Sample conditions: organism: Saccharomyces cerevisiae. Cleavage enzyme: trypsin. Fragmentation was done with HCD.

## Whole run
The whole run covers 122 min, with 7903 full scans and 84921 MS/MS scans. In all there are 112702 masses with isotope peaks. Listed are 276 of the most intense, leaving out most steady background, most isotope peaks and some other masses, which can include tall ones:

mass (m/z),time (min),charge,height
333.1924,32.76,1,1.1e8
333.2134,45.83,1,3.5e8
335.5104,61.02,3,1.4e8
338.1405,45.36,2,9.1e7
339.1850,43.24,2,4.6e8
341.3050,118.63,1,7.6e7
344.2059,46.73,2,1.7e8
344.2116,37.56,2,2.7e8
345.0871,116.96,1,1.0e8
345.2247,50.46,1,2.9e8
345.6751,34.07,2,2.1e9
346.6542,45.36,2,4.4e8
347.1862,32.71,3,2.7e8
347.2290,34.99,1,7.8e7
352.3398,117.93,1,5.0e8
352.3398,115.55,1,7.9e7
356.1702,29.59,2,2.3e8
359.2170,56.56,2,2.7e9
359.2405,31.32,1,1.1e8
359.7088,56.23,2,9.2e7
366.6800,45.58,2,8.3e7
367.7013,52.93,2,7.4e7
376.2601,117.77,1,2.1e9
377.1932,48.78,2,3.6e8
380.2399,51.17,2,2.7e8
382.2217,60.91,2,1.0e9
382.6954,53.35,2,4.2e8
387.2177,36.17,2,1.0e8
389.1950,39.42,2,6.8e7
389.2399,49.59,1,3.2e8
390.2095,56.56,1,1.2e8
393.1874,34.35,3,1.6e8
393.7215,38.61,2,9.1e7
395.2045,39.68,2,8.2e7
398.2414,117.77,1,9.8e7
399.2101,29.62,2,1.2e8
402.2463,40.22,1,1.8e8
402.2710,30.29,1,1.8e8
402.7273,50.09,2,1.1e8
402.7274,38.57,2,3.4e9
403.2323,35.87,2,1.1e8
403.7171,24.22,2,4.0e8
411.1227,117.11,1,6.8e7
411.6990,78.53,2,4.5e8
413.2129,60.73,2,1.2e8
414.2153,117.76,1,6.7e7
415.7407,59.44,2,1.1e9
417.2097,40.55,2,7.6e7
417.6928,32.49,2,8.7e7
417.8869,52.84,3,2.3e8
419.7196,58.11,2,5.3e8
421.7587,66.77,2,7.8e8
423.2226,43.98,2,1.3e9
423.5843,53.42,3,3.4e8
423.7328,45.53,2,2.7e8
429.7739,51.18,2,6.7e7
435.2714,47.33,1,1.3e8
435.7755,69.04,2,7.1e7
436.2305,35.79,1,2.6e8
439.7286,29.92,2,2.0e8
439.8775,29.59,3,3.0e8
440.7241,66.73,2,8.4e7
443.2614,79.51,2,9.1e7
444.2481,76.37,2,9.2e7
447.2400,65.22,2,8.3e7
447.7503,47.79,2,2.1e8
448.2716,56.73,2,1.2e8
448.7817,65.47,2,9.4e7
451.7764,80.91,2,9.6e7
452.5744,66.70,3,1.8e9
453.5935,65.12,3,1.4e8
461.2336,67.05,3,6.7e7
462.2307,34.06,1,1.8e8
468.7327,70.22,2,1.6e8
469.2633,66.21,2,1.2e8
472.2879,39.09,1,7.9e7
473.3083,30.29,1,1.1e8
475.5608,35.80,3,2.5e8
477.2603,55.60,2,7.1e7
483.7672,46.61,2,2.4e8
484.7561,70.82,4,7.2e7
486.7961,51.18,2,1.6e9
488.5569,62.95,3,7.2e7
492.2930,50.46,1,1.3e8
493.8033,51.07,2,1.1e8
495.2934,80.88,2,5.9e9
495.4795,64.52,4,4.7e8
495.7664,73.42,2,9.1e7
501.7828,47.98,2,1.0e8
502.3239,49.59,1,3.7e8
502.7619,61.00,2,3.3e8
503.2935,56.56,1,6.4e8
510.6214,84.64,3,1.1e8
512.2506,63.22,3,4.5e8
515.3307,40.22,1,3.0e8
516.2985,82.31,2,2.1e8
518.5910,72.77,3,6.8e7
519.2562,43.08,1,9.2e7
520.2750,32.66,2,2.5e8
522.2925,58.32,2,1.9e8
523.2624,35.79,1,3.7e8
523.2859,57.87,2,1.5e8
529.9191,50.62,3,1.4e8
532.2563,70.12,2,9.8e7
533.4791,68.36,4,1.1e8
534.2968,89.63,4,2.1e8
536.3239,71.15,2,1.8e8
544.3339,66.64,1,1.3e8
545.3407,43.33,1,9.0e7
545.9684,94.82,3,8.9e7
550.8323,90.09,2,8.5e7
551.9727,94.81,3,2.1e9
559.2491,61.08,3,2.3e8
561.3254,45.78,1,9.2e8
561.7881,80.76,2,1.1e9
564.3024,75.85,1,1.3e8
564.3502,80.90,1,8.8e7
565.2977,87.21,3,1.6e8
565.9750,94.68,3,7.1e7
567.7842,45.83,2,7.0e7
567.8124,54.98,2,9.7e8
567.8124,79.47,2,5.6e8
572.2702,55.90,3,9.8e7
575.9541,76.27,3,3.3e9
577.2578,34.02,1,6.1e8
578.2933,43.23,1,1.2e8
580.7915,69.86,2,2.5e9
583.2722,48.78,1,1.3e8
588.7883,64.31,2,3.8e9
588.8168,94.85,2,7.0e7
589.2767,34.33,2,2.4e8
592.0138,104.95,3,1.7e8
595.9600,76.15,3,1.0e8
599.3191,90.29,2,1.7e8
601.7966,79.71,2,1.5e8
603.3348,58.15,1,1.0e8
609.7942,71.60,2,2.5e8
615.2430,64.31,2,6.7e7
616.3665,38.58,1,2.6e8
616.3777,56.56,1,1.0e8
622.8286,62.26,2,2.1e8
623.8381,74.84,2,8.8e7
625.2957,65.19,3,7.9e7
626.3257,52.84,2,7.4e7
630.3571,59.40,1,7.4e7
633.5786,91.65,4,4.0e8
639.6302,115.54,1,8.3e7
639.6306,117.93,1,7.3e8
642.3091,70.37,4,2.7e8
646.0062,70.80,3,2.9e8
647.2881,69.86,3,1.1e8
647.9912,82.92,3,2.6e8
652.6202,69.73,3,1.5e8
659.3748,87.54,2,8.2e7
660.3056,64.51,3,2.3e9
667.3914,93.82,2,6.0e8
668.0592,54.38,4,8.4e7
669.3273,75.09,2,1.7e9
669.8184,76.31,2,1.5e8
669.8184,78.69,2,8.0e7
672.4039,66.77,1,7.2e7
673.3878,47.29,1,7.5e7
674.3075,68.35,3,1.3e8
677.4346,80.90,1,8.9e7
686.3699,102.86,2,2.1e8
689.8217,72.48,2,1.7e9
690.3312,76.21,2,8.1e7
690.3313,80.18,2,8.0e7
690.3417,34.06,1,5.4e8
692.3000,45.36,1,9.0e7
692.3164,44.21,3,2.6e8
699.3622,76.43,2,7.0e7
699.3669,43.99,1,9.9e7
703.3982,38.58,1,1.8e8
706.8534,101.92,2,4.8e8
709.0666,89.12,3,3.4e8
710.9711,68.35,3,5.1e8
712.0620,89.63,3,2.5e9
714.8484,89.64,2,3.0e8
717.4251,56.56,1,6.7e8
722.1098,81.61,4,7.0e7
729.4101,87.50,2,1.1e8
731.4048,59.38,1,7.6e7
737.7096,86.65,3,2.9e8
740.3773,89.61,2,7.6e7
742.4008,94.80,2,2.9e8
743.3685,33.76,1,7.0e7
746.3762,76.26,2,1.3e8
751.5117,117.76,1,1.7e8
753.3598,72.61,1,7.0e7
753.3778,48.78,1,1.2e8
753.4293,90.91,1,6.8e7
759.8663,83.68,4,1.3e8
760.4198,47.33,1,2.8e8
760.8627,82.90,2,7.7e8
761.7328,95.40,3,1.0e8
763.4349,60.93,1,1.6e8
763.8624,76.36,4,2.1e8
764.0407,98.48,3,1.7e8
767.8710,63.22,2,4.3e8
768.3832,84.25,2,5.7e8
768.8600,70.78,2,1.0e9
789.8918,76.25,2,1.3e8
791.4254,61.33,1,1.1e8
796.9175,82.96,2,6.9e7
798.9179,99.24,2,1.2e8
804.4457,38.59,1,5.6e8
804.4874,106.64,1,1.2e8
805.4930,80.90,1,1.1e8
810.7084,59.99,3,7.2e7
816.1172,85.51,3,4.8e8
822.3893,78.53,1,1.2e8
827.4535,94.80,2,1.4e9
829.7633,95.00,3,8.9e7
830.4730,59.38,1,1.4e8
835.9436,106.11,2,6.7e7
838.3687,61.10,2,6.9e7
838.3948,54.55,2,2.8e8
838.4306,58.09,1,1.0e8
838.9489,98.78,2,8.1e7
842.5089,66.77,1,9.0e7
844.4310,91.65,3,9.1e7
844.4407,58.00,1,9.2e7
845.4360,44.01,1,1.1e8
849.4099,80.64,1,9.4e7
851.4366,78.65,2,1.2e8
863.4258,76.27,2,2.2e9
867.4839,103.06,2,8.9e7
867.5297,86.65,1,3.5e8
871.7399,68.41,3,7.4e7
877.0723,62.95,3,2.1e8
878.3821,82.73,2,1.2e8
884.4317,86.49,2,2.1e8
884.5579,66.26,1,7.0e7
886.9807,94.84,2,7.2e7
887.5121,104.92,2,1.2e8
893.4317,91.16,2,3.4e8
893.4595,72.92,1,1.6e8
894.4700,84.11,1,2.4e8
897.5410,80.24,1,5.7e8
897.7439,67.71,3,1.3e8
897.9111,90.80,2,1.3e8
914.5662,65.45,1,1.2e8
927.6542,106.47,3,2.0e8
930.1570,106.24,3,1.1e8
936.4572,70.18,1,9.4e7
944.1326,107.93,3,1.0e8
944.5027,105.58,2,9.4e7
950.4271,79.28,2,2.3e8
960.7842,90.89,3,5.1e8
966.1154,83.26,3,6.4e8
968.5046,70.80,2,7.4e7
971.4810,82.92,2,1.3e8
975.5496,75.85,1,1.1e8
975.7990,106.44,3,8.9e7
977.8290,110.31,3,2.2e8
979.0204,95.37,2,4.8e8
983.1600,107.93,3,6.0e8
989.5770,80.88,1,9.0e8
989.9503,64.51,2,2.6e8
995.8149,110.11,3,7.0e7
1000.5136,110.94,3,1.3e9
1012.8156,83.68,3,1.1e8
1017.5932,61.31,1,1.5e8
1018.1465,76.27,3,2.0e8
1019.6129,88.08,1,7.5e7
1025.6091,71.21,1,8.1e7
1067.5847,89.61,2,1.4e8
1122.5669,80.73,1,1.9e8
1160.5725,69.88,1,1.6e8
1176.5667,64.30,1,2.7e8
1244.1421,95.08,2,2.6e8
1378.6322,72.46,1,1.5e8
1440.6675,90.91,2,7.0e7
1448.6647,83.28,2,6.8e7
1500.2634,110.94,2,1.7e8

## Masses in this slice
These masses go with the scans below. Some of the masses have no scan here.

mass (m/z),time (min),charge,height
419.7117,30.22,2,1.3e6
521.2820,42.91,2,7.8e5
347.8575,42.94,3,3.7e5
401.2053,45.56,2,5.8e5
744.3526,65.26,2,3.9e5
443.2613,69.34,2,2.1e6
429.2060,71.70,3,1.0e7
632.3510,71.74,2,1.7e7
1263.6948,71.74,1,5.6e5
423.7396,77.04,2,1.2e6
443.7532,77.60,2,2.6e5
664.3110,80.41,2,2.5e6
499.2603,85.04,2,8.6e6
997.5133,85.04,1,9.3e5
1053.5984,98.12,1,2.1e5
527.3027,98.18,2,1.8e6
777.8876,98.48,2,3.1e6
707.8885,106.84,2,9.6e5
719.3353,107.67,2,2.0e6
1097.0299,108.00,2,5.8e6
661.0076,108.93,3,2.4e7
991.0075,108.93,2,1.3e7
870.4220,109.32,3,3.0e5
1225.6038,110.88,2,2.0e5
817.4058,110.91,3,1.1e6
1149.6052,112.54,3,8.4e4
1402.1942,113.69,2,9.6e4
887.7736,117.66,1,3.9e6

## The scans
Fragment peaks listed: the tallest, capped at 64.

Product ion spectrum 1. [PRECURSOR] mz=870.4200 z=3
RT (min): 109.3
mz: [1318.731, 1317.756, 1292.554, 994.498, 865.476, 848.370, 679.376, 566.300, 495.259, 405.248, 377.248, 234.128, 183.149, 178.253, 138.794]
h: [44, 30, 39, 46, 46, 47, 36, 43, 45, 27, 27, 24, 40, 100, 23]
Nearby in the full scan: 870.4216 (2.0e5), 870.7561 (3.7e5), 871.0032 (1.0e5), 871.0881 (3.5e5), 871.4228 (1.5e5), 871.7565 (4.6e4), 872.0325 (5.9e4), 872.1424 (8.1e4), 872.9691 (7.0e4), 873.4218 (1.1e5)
ID: ATGQEM[+15.9949]DVVSEEPLIEWLAANYK (60%)
Fragment matches: 495.259 y4, 566.300 y5, 679.376 y6, 865.476 y7, 994.498 y8, 1292.554 b12

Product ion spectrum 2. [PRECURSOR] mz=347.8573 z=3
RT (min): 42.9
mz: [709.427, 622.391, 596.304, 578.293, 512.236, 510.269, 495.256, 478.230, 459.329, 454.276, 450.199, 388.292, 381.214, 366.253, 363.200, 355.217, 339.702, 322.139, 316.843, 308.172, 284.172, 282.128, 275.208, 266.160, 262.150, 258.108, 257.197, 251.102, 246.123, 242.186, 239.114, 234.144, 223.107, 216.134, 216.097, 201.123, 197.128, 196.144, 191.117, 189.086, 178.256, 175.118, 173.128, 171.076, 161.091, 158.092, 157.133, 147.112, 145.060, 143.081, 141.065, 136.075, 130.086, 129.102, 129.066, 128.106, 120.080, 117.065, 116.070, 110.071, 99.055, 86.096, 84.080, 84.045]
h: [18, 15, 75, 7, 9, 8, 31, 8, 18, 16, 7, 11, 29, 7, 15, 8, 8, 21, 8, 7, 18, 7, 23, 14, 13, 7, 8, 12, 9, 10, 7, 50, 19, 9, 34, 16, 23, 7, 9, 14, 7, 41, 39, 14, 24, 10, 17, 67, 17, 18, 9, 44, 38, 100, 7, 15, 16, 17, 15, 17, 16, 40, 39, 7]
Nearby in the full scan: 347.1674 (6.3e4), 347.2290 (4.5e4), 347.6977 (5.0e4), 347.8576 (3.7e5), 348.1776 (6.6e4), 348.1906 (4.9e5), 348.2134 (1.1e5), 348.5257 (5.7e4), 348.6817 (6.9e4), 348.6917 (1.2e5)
ID: GSSTSYAIKK (99%)
Fragment matches: 147.112 y1, 275.208 y2, 388.292 y3, 459.329 y4, 622.391 y5, 709.427 y6, 355.217 y6++, 145.060 b2, 129.102 y1-H2O, 130.086 y1-NH3, 257.197 y2-H2O, 117.065 a2, 322.139 internal SYA, 84.080 immonium K-NH3, 86.096 immonium L/I, 136.075 immonium Y

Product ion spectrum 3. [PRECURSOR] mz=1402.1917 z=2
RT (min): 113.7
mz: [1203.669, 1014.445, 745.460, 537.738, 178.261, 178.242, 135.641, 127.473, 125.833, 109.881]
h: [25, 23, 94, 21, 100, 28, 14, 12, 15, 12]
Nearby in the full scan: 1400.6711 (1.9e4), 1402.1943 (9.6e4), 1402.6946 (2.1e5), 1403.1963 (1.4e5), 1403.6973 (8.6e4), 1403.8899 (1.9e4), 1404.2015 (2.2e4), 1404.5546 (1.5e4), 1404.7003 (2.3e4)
ID: IDDEQADNLYLYFTEEVPQIFLK (60%)
Fragment matches: 745.460 y6, 1203.669 y10, 1014.445 b9

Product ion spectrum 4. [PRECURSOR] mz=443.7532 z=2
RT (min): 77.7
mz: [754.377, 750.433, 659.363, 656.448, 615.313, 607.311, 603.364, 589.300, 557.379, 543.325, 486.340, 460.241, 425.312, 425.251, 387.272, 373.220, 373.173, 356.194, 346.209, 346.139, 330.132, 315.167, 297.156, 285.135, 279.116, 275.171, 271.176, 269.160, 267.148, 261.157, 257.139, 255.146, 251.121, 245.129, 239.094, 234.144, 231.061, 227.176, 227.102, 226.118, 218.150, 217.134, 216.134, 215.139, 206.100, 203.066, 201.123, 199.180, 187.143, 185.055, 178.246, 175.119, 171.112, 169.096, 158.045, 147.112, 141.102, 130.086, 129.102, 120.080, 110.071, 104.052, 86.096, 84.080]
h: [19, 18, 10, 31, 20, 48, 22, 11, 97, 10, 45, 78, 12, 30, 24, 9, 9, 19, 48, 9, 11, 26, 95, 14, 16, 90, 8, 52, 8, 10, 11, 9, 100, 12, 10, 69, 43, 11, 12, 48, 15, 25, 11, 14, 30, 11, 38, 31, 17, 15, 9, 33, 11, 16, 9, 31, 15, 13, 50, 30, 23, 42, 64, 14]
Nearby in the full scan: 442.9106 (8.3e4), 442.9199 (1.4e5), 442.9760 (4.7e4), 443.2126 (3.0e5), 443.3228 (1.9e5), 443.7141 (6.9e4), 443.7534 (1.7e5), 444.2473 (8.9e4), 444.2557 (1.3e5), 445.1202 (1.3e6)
ID: N[+0.9840]DVAVVLR (98%)
Fragment matches: 175.119 y1, 387.272 y3, 486.340 y4, 557.379 y5, 656.448 y6, 231.061 b2, 330.132 b3, 271.176 y2-NH3, 203.066 a2, 86.096 immonium L/I

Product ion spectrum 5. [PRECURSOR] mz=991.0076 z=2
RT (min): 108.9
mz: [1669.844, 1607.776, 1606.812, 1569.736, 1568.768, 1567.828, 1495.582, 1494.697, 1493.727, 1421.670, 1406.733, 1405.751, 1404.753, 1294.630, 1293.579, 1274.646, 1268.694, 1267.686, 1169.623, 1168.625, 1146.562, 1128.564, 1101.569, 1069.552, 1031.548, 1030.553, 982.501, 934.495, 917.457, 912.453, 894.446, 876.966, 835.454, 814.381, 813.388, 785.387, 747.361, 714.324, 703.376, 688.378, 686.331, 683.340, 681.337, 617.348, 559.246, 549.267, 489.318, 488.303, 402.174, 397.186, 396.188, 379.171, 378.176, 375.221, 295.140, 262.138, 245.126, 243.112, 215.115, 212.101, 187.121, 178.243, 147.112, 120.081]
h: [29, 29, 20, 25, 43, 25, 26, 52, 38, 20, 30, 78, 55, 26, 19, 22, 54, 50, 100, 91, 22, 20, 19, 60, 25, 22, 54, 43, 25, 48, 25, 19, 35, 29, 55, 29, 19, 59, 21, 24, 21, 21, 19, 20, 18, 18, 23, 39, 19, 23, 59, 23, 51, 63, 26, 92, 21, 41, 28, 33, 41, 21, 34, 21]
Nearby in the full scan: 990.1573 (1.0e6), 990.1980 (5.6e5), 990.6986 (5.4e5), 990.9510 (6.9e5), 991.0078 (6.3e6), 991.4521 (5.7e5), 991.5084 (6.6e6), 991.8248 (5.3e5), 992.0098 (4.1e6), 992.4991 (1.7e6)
ID: NPTTYHVVSFFAELLDK (99%)
Fragment matches: 147.112 y1, 262.138 y2, 375.221 y3, 488.303 y4, 617.348 y5, 688.378 y6, 835.454 y7, 1069.552 y9, 1168.625 y10, 1267.686 y11, 1404.753 y12, 1567.828 y13, 212.101 b2, 714.324 b6, 813.388 b7, 912.453 b8, 1146.562 b10, 1493.727 b13, 747.361 b13++, 1606.812 b14, 295.140 b3-H2O, 396.188 b4-H2O, 559.246 b5-H2O, 894.446 b8-H2O, 1128.564 b10-H2O, 785.387 a7, 982.501 precursor-NH3++, 402.174 internal TYH, 120.081 immonium F, 1169.623 y10 13C, 1268.694 y11 13C, 1405.751 y12 13C

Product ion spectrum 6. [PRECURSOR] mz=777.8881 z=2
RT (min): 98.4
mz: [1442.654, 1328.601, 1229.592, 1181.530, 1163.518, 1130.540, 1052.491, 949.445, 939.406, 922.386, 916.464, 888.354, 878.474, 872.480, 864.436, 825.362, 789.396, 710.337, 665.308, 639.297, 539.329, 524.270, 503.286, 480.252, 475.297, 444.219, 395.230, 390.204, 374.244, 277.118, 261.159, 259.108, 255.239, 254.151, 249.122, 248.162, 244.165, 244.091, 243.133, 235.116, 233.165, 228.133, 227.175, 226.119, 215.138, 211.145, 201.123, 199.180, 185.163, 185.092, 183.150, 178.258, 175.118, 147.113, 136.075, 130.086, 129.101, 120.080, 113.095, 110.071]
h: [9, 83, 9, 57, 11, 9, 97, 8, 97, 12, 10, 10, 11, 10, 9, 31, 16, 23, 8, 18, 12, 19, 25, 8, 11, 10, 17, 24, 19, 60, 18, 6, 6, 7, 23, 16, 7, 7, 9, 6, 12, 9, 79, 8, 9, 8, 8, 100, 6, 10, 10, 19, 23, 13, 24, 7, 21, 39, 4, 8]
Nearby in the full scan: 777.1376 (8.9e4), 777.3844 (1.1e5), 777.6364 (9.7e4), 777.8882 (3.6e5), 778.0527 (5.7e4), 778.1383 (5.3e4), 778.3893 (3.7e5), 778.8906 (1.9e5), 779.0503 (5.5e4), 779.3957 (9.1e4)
ID: ILFEINDADEFTK (99%)
Fragment matches: 147.113 y1, 248.162 y2, 395.230 y3, 524.270 y4, 639.297 y5, 710.337 y6, 825.362 y7, 939.406 y8, 1052.491 y9, 1181.530 y10, 1328.601 y11, 227.175 b2, 374.244 b3, 503.286 b4, 129.101 y1-H2O, 130.086 y1-NH3, 922.386 y8-NH3, 1163.518 y10-H2O, 199.180 a2, 215.138 internal EI-CO, 228.133 internal IN, 233.165 internal LF-CO, 243.133 internal EI, 249.122 internal FT, 259.108 internal FE-H2O, 261.159 internal LF, 277.118 internal FE, 390.204 internal LFE, 120.080 immonium F

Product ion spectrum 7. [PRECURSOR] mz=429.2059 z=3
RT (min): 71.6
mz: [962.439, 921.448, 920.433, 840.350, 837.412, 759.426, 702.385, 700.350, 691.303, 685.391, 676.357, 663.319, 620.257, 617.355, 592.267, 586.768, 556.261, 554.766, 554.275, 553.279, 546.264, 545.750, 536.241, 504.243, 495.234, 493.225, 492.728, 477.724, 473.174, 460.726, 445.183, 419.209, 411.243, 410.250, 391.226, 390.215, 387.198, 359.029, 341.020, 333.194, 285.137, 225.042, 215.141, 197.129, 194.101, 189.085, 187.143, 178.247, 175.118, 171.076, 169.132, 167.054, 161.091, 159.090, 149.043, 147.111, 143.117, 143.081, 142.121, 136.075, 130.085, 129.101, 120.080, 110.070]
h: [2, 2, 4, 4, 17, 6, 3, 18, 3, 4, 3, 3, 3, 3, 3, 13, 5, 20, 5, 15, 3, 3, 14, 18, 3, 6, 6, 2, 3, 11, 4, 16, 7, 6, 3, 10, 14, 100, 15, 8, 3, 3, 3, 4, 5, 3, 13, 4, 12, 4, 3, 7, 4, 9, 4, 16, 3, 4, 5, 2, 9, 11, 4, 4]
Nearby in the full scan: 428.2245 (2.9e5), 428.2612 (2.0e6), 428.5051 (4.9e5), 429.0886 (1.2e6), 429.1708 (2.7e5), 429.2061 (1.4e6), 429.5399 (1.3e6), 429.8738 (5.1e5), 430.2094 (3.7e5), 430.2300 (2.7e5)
ID: LTSM[+15.9949]HFYGWK (50%) or ITSM[+15.9949]HFYGWK (50%)
Fragment matches, taking the likeliest candidate: 147.111 y1, 333.194 y2, 390.215 y3, 553.279 y4, 700.350 y5, 837.412 y6, 419.209 y6++, 492.728 y7++, 536.241 y8++, 586.768 y9++, 215.141 b2, 130.085 y1-NH3, 460.726 y7-CH4SO++, 504.243 y8-CH4SO++, 554.766 y9-CH4SO++, 197.129 b2-H2O, 187.143 a2, 110.070 immonium H, 120.080 immonium F, 136.075 immonium Y, 159.090 immonium W, 493.225 y7++ 13C

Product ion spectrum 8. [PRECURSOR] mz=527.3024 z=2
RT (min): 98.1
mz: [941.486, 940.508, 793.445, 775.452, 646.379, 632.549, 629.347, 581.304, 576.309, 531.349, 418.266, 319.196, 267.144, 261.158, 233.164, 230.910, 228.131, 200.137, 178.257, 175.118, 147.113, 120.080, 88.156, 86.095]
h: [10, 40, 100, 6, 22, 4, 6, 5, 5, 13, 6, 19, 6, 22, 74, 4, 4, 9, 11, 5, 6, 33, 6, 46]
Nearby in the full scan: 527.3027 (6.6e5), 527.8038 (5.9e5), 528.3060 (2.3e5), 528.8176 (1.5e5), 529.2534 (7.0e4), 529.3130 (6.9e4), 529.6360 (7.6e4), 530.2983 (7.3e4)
ID: IFFDIVTAK (99%)
Fragment matches: 147.113 y1, 319.196 y3, 418.266 y4, 531.349 y5, 646.379 y6, 793.445 y7, 940.508 y8, 261.158 b2, 200.137 y2-H2O, 629.347 y6-NH3, 233.164 a2, 86.095 immonium L/I, 120.080 immonium F

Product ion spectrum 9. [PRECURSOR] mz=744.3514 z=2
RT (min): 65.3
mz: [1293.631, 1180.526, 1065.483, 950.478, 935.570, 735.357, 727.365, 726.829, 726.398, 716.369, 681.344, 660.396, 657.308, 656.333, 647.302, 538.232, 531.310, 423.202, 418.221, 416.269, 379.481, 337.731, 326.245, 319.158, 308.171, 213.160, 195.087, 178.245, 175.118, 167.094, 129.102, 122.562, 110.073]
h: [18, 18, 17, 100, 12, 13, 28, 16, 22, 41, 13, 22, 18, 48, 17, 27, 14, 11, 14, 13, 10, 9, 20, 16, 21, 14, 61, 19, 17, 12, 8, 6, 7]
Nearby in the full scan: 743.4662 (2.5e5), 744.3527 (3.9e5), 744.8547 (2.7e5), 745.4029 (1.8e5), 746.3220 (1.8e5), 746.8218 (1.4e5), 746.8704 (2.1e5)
ID: GHLDDPHGQDIQR (99%)
Fragment matches: 175.118 y1, 416.269 y3, 716.369 y6, 950.478 y8, 1180.526 y10, 1293.631 y11, 647.302 y11++, 195.087 b2, 308.171 b3, 423.202 b4, 538.232 b5, 657.308 b12++, 167.094 a2, 735.357 precursor-H2O++, 110.073 immonium H

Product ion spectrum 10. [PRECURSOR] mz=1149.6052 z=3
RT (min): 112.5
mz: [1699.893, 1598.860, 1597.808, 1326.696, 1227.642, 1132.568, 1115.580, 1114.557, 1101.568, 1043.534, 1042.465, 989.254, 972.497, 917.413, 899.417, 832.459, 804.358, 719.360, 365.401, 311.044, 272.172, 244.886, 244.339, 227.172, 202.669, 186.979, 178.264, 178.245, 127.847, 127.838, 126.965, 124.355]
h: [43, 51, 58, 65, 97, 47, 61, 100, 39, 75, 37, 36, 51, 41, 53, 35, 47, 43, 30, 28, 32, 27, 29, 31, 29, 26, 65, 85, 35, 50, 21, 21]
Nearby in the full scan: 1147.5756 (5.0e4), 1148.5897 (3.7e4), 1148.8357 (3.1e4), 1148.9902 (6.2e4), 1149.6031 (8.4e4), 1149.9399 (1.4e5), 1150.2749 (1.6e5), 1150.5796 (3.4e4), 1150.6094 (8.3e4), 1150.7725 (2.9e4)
ID: FTNKDIIC[+71.0371]QIISSTITGDVVLAAAYSHELPR (90%)
Fragment matches: 272.172 y2, 972.497 y8, 1043.534 y9, 1114.557 y10, 1227.642 y11, 1326.696 y12, 1597.808 y15, 719.360 b6, 832.459 b7, 1101.568 b20-H2O++

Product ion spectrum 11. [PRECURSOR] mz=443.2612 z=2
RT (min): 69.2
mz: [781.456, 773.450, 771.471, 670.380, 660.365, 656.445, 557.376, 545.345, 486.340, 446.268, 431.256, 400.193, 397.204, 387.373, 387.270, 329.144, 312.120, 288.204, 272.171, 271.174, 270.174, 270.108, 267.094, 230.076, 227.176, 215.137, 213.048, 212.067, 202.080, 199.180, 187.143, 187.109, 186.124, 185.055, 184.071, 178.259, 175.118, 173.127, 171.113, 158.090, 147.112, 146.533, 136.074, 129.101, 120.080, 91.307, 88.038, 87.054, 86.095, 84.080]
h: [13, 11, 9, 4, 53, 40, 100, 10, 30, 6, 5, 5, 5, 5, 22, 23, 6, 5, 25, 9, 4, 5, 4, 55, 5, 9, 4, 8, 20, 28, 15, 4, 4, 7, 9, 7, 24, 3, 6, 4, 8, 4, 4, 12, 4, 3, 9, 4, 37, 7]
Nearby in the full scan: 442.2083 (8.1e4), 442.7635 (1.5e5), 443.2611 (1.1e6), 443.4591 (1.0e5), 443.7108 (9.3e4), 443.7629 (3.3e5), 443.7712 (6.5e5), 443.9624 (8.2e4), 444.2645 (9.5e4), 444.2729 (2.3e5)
Compared with scan 4, this peptide measures about 0.98 Da lighter. Shared peaks include that scan's y1, y3, y4, y5 and y6. Moved by the same mass: scan 4's b2 to 230.076, b3 to 329.144.
ID: NDVAVVLR (99%)
Fragment matches: 175.118 y1, 288.204 y2, 387.270 y3, 486.340 y4, 557.376 y5, 656.445 y6, 771.471 y7, 230.076 b2, 329.144 b3, 158.090 y1-NH3, 271.174 y2-NH3, 212.067 b2-H2O, 213.048 b2-NH3, 312.120 b3-NH3, 87.054 a1, 202.080 a2, 171.113 internal VA, 86.095 immonium L/I, 88.038 immonium D

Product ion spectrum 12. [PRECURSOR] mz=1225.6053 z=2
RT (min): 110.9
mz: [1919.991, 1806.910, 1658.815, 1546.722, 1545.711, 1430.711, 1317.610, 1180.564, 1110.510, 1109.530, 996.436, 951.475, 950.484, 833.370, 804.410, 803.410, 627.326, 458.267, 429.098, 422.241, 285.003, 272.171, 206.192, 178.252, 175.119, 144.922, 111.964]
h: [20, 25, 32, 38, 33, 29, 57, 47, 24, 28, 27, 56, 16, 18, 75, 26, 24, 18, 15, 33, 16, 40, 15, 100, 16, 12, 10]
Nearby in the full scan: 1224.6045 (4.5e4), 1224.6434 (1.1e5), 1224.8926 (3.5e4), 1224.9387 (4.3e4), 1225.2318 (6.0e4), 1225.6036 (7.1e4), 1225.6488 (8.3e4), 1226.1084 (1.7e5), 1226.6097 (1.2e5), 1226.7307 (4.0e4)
ID: MTVAELFLDIHAIYEEQQGSR (90%)
Fragment matches: 175.119 y1, 833.370 y7, 996.436 y8, 1109.530 y9, 1180.564 y10, 1317.610 y11, 1430.711 y12, 1545.711 y13, 1658.815 y14, 951.475 y16-NH3++, 627.326 b6-H2O, 1546.722 y13 13C

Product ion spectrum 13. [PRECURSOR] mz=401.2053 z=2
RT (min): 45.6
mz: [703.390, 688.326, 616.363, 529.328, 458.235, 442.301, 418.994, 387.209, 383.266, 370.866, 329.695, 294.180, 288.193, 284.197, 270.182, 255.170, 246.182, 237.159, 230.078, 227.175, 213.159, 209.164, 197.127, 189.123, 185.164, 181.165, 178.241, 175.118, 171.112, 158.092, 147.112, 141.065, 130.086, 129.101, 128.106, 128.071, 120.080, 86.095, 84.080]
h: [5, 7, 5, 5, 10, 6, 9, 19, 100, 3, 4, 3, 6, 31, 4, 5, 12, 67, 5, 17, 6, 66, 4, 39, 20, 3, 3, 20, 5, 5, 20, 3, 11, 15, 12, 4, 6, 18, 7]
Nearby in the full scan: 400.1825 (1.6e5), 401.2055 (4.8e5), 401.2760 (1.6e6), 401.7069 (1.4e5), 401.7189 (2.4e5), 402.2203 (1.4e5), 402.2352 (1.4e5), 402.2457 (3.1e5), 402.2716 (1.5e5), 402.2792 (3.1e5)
ID: no confident match

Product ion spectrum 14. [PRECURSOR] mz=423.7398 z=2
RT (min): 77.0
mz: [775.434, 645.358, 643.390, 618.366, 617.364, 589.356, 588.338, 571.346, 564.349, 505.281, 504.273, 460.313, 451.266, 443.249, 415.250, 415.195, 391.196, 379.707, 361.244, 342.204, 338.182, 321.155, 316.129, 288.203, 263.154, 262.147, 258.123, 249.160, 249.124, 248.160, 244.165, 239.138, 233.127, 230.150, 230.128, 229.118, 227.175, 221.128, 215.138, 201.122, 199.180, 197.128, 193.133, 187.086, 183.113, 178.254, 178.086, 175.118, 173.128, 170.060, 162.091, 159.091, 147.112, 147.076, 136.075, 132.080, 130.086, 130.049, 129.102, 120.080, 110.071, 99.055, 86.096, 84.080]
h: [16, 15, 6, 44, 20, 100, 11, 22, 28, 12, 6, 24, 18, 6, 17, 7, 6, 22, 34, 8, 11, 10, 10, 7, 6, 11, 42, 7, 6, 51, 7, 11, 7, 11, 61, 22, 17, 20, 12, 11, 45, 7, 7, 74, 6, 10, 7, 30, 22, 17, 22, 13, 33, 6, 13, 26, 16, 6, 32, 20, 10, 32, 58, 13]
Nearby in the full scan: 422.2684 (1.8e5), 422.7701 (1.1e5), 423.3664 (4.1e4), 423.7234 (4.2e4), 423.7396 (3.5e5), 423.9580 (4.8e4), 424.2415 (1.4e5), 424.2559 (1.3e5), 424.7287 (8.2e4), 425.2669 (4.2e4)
ID: AWEVLTK (99%)
Fragment matches: 147.112 y1, 248.160 y2, 361.244 y3, 460.313 y4, 589.356 y5, 775.434 y6, 258.123 b2, 129.102 y1-H2O, 130.086 y1-NH3, 230.150 y2-H2O, 571.346 y5-H2O, 379.707 y6-NH3++, 230.128 a2, 342.204 internal EVL, 415.195 internal WEV, 443.249 internal EVLT, 84.080 immonium K-NH3, 86.096 immonium L/I, 159.091 immonium W

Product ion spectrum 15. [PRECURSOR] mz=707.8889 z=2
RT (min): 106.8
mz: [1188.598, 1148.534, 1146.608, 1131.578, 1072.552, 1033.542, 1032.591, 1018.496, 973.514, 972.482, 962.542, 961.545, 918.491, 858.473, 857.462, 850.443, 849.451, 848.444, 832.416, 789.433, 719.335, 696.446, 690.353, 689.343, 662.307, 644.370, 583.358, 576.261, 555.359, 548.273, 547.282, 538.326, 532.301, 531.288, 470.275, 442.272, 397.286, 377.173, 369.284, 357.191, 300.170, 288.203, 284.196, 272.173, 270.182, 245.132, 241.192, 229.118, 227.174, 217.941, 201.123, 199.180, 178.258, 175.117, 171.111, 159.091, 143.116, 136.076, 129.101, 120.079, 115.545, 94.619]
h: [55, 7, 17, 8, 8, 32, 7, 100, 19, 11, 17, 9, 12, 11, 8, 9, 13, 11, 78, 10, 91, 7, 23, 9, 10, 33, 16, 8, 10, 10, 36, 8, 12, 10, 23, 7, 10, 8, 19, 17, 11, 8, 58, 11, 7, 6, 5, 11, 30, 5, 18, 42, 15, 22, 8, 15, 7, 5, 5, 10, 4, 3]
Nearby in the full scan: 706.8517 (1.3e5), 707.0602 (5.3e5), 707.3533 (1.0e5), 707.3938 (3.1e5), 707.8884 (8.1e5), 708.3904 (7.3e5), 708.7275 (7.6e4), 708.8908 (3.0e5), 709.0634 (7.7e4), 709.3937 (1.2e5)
ID: LLGLWIGDGLSDR (99%)
Fragment matches: 175.117 y1, 377.173 y3, 547.282 y5, 662.307 y6, 719.335 y7, 832.416 y8, 1018.496 y9, 1131.578 y10, 1188.598 y11, 227.174 b2, 284.196 b3, 397.286 b4, 583.358 b5, 696.446 b6, 199.180 a2, 369.284 a4, 143.116 internal LG-CO, 171.111 internal LG, 201.123 internal LS, 272.173 internal LW-CO, 300.170 internal LW, 357.191 internal GLW, 470.275 internal LGLW, 159.091 immonium W

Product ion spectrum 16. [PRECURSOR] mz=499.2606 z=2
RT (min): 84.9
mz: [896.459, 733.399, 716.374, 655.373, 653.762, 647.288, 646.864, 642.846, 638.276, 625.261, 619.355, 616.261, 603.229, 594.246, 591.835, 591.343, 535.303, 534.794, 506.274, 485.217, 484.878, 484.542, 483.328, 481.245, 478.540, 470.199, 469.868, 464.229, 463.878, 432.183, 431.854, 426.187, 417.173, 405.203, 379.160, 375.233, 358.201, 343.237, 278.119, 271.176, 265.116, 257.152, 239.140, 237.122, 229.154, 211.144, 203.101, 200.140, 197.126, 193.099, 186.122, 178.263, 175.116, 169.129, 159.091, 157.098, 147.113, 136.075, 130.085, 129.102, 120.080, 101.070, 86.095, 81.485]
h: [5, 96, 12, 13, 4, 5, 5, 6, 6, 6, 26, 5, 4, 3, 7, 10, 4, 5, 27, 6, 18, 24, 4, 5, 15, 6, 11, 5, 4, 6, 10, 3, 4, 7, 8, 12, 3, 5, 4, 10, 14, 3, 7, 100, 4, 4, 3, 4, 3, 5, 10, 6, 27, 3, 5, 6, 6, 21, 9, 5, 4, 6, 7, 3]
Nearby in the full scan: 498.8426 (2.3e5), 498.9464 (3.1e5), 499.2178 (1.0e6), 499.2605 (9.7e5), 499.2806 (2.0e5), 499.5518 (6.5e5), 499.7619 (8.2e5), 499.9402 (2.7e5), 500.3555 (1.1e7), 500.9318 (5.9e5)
ID: TYNLMSLR (99%)
Fragment matches: 175.116 y1, 375.233 y3, 506.274 y4, 619.355 y5, 733.399 y6, 896.459 y7, 265.116 b2, 379.160 b3, 271.176 y2-NH3, 716.374 y6-NH3, 358.201 y6-H2O++, 237.122 a2, 86.095 immonium L/I, 136.075 immonium Y

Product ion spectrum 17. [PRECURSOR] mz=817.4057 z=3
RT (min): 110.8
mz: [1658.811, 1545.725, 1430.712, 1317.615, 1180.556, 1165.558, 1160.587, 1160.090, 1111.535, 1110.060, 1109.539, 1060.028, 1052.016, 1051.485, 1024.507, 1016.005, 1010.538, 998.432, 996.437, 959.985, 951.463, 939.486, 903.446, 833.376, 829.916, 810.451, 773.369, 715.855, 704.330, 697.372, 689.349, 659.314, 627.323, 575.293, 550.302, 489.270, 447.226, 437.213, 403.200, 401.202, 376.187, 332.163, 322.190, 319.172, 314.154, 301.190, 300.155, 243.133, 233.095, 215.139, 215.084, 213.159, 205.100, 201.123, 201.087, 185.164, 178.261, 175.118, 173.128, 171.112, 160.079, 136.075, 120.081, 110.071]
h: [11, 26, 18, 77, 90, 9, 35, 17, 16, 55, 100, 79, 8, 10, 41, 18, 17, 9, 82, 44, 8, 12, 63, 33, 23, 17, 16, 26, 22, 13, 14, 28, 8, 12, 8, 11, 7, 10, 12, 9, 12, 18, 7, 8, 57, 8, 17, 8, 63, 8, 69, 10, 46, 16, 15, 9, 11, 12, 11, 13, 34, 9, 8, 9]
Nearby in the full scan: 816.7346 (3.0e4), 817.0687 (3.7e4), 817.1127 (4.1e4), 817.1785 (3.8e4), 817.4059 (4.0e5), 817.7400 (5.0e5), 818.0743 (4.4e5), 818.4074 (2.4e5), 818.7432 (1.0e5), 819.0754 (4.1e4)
Same neutral mass as scan 12, at another charge and at about the same time. The peaks in common include that scan's y1, y7, y8, y10, y11, y12, y13 and y14.
ID: MTVAELFLDIHAIYEEQQGSR (99%)
Fragment matches: 175.118 y1, 319.172 y3, 447.226 y4, 575.293 y5, 704.330 y6, 833.376 y7, 996.437 y8, 1180.556 y10, 1317.615 y11, 659.314 y11++, 1430.712 y12, 715.855 y12++, 1545.725 y13, 773.369 y13++, 1658.811 y14, 829.916 y14++, 903.446 y15++, 959.985 y16++, 1024.507 y17++, 1060.028 y18++, 1160.090 y20++, 233.095 b2, 332.163 b3, 403.200 b4, 951.463 y16-NH3++, 1016.005 y17-NH3++, 215.084 b2-H2O, 314.154 b3-H2O, 627.323 b6-H2O, 205.100 a2, 171.112 internal VA, 173.128 internal TV-CO, 201.087 internal AE, 201.123 internal TV, 215.139 internal EL-CO, 243.133 internal EL, 300.155 internal VAE, 322.190 internal IHA, 376.187 internal FLD, 401.202 internal TVAE, 437.213 internal DIHA, 489.270 internal LFLD, 110.071 immonium H, 120.081 immonium F, 136.075 immonium Y, 1160.587 y20++ 13C

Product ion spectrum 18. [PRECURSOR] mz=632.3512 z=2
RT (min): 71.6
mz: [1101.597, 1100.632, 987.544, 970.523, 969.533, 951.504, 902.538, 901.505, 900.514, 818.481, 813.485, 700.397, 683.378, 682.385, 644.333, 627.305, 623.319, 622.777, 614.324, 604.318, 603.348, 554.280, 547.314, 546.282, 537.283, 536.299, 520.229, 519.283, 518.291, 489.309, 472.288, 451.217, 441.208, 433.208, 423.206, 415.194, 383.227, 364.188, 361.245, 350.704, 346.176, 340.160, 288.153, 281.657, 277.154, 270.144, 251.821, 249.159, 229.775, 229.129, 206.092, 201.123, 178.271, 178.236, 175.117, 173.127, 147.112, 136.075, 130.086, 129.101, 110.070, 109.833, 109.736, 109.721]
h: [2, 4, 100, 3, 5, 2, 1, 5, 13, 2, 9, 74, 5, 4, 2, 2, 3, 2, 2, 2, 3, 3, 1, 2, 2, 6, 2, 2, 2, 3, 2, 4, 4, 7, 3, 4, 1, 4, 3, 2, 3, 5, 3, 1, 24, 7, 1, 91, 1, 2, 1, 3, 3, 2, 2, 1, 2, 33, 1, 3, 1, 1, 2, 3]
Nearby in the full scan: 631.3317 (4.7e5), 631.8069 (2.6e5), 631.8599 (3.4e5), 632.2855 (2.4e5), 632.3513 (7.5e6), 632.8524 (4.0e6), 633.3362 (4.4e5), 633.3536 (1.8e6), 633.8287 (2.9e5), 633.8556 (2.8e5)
ID: YISSLPNQTLK (99%)
Fragment matches: 147.112 y1, 361.245 y3, 489.309 y4, 603.348 y5, 700.397 y6, 350.704 y6++, 813.485 y7, 900.514 y8, 987.544 y9, 1100.632 y10, 277.154 b2, 364.188 b3, 451.217 b4, 129.101 y1-H2O, 130.086 y1-NH3, 682.385 y6-H2O, 683.378 y6-NH3, 969.533 y9-H2O, 970.523 y9-NH3, 346.176 b3-H2O, 433.208 b4-H2O, 249.159 a2, 173.127 internal IS-CO, 201.123 internal IS, 340.160 internal PNQ, 441.208 internal PNQT, 136.075 immonium Y

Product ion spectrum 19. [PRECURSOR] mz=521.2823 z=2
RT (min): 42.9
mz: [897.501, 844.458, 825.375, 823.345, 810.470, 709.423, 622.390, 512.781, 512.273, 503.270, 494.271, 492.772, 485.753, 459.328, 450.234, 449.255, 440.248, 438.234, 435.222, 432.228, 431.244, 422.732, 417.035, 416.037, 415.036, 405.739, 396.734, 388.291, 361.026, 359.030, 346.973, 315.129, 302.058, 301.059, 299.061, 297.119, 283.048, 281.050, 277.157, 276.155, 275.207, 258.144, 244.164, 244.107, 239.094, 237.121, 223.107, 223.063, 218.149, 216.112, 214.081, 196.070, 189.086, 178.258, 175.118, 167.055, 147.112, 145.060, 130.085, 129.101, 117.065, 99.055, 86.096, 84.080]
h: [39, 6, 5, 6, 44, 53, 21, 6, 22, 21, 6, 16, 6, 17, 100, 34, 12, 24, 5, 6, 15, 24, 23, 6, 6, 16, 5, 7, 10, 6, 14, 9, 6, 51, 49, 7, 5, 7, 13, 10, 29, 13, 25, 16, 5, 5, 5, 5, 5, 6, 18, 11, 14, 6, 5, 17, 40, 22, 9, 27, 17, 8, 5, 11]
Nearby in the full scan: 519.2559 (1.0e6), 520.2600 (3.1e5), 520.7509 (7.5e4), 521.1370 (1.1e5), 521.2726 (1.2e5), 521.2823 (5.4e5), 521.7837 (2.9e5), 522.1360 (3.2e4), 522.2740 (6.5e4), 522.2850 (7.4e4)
The same neutral mass as scan 2, in a different charge state and at about the same time. The peaks in common include that scan's b2, y1, y2, y3, y4, y5 and y6.
ID: GSSTSYAIKK (99%)
Fragment matches: 147.112 y1, 275.207 y2, 388.291 y3, 459.328 y4, 622.390 y5, 709.423 y6, 810.470 y7, 405.739 y7++, 897.501 y8, 449.255 y8++, 492.772 y9++, 145.060 b2, 129.101 y1-H2O, 130.085 y1-NH3, 396.734 y7-H2O++, 440.248 y8-H2O++, 214.081 b3-H2O, 315.129 b4-H2O, 117.065 a2, 512.273 precursor-H2O++, 189.086 internal ST, 435.222 internal SYAI, 84.080 immonium K-NH3, 86.096 immonium L/I

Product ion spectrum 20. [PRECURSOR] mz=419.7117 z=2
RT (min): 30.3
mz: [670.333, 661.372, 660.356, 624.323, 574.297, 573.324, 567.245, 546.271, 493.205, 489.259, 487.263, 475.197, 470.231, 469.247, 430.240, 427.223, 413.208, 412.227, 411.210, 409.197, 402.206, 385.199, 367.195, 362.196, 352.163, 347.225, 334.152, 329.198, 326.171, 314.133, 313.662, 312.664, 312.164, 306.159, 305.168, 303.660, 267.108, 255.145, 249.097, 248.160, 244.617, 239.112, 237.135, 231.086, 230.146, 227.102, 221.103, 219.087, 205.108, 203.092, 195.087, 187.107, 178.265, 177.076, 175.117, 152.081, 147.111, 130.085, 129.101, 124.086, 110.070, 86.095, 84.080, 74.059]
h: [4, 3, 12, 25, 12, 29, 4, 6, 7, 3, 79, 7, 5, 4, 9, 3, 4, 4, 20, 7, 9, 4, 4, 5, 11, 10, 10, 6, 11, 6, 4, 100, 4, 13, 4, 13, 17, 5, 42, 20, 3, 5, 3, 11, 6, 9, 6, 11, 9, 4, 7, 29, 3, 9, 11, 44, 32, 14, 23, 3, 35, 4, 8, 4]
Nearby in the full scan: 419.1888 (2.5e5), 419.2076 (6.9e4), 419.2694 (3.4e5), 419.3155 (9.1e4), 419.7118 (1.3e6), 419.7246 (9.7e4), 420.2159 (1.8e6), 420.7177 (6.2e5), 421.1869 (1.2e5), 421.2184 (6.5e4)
ID: DVHGTGPR (99%)
Fragment matches: 175.117 y1, 329.198 y3, 430.240 y4, 487.263 y5, 624.323 y6, 312.664 y6++, 362.196 y7++, 352.163 b3, 567.245 b6, 255.145 y2-NH3, 312.164 y3-NH3, 412.227 y4-H2O, 413.208 y4-NH3, 469.247 y5-H2O, 470.231 y5-NH3, 303.660 y6-H2O++, 334.152 b3-H2O, 187.107 a2, 195.087 internal HG, 237.135 internal VH, 74.059 immonium T, 110.070 immonium H

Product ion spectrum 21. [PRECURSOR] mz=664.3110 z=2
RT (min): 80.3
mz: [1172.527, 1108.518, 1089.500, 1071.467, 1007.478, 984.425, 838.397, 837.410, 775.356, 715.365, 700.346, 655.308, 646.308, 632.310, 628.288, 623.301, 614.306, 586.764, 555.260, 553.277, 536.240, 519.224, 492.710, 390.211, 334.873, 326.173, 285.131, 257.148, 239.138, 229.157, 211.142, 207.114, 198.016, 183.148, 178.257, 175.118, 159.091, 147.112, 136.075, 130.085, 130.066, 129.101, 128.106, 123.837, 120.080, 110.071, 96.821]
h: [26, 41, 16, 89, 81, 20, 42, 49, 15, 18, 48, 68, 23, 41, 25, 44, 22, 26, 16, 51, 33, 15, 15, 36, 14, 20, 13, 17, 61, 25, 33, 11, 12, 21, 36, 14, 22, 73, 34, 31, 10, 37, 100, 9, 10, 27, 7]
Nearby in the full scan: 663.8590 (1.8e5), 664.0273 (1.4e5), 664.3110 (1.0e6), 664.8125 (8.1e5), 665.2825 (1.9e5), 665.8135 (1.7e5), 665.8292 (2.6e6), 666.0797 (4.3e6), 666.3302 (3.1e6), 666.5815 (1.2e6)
ID: [+42.0106]-LTSM[+15.9949]HFYGWK (45%) or [+42.0106]-ITSM[+15.9949]HFYGWK (45%)
Fragment matches, taking the likeliest candidate: 147.112 y1, 390.211 y3, 553.277 y4, 700.346 y5, 837.410 y6, 984.425 y7, 1071.467 y8, 536.240 y8++, 1172.527 y9, 586.764 y9++, 257.148 b2, 628.288 b5, 775.356 b6, 129.101 y1-H2O, 130.085 y1-NH3, 1007.478 y8-CH4SO, 1108.518 y9-CH4SO, 239.138 b2-H2O, 326.173 b3-H2O, 128.106 a1, 229.157 a2, 632.310 precursor-CH4SO++, 655.308 precursor-H2O++, 110.071 immonium H, 120.080 immonium F, 136.075 immonium Y, 159.091 immonium W

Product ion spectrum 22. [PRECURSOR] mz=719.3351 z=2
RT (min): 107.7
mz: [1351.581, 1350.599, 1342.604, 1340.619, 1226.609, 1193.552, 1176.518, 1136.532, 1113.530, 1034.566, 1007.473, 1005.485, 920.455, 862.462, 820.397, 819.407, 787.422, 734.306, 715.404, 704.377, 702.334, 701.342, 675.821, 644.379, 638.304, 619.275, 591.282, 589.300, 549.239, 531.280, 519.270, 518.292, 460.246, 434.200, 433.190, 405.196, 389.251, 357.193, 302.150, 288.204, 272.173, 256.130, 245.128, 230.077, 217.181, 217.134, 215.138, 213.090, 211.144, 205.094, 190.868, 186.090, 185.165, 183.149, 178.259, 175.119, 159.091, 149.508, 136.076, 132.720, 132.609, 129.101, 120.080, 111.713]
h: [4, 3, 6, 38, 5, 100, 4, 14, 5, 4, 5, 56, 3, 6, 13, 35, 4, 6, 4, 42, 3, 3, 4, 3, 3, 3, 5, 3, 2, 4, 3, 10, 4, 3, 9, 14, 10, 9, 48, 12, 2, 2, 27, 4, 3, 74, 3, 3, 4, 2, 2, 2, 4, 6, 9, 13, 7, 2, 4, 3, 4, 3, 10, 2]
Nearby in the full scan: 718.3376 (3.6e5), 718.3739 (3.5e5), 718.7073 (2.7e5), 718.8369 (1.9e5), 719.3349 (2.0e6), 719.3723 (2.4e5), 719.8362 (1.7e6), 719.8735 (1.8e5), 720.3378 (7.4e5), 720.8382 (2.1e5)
ID: PFGMWDWETLR (99%)
Fragment matches: 175.119 y1, 288.204 y2, 389.251 y3, 518.292 y4, 704.377 y5, 819.407 y6, 1005.485 y7, 1136.532 y8, 1193.552 y9, 1340.619 y10, 245.128 b2, 302.150 b3, 433.190 b4, 619.275 b5, 734.306 b6, 1176.518 y9-NH3, 217.134 a2, 405.196 a4, 591.282 a5, 215.138 internal TL, 120.080 immonium F, 159.091 immonium W

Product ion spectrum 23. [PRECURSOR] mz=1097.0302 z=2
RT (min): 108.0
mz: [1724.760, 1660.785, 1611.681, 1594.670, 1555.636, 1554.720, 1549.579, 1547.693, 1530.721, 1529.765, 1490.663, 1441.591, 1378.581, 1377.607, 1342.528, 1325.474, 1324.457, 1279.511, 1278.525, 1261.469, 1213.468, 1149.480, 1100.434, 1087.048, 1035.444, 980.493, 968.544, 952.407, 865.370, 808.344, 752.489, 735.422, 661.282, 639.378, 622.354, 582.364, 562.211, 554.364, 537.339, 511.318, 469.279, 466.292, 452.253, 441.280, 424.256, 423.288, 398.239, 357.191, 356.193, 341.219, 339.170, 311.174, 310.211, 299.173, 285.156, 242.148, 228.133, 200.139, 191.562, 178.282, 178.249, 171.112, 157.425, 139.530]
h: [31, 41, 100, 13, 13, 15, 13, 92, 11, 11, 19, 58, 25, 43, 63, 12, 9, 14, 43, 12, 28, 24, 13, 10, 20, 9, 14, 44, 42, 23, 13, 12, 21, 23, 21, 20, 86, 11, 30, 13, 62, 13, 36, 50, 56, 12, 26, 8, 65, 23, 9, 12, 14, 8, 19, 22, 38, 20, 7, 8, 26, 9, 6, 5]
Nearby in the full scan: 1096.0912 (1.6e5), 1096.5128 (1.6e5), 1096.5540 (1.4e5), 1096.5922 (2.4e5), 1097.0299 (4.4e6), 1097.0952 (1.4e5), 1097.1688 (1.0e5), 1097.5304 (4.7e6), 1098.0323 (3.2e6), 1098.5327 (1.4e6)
ID: no confident match

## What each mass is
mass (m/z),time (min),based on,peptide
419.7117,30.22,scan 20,DVHGTGPR
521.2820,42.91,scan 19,GSSTSYAIKK
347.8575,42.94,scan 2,GSSTSYAIKK
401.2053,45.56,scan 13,unknown
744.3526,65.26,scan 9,GHLDDPHGQDIQR
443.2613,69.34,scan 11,NDVAVVLR
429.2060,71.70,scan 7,LTSM[+15.9949]HFYGWK (I or L uncertain)
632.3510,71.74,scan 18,YISSLPNQTLK
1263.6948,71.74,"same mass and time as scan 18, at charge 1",YISSLPNQTLK
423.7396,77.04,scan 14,AWEVLTK
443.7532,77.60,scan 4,N[+0.9840]DVAVVLR
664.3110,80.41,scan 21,[+42.0106]-LTSM[+15.9949]HFYGWK (I or L uncertain)
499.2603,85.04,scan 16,TYNLMSLR
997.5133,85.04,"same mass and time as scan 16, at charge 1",TYNLMSLR
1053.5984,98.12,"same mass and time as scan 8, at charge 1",IFFDIVTAK
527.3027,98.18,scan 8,IFFDIVTAK
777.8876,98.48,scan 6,ILFEINDADEFTK
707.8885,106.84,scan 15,LLGLWIGDGLSDR
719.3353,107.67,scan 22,PFGMWDWETLR
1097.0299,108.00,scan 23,unknown
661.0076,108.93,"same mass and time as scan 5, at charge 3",NPTTYHVVSFFAELLDK
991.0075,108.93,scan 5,NPTTYHVVSFFAELLDK
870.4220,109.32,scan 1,ATGQEM[+15.9949]DVVSEEPLIEWLAANYK (uncertain)
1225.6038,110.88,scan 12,MTVAELFLDIHAIYEEQQGSR
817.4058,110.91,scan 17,MTVAELFLDIHAIYEEQQGSR
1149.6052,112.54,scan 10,FTNKDIIC[+71.0371]QIISSTITGDVVLAAAYSHELPR
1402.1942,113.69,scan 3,IDDEQADNLYLYFTEEVPQIFLK (uncertain)
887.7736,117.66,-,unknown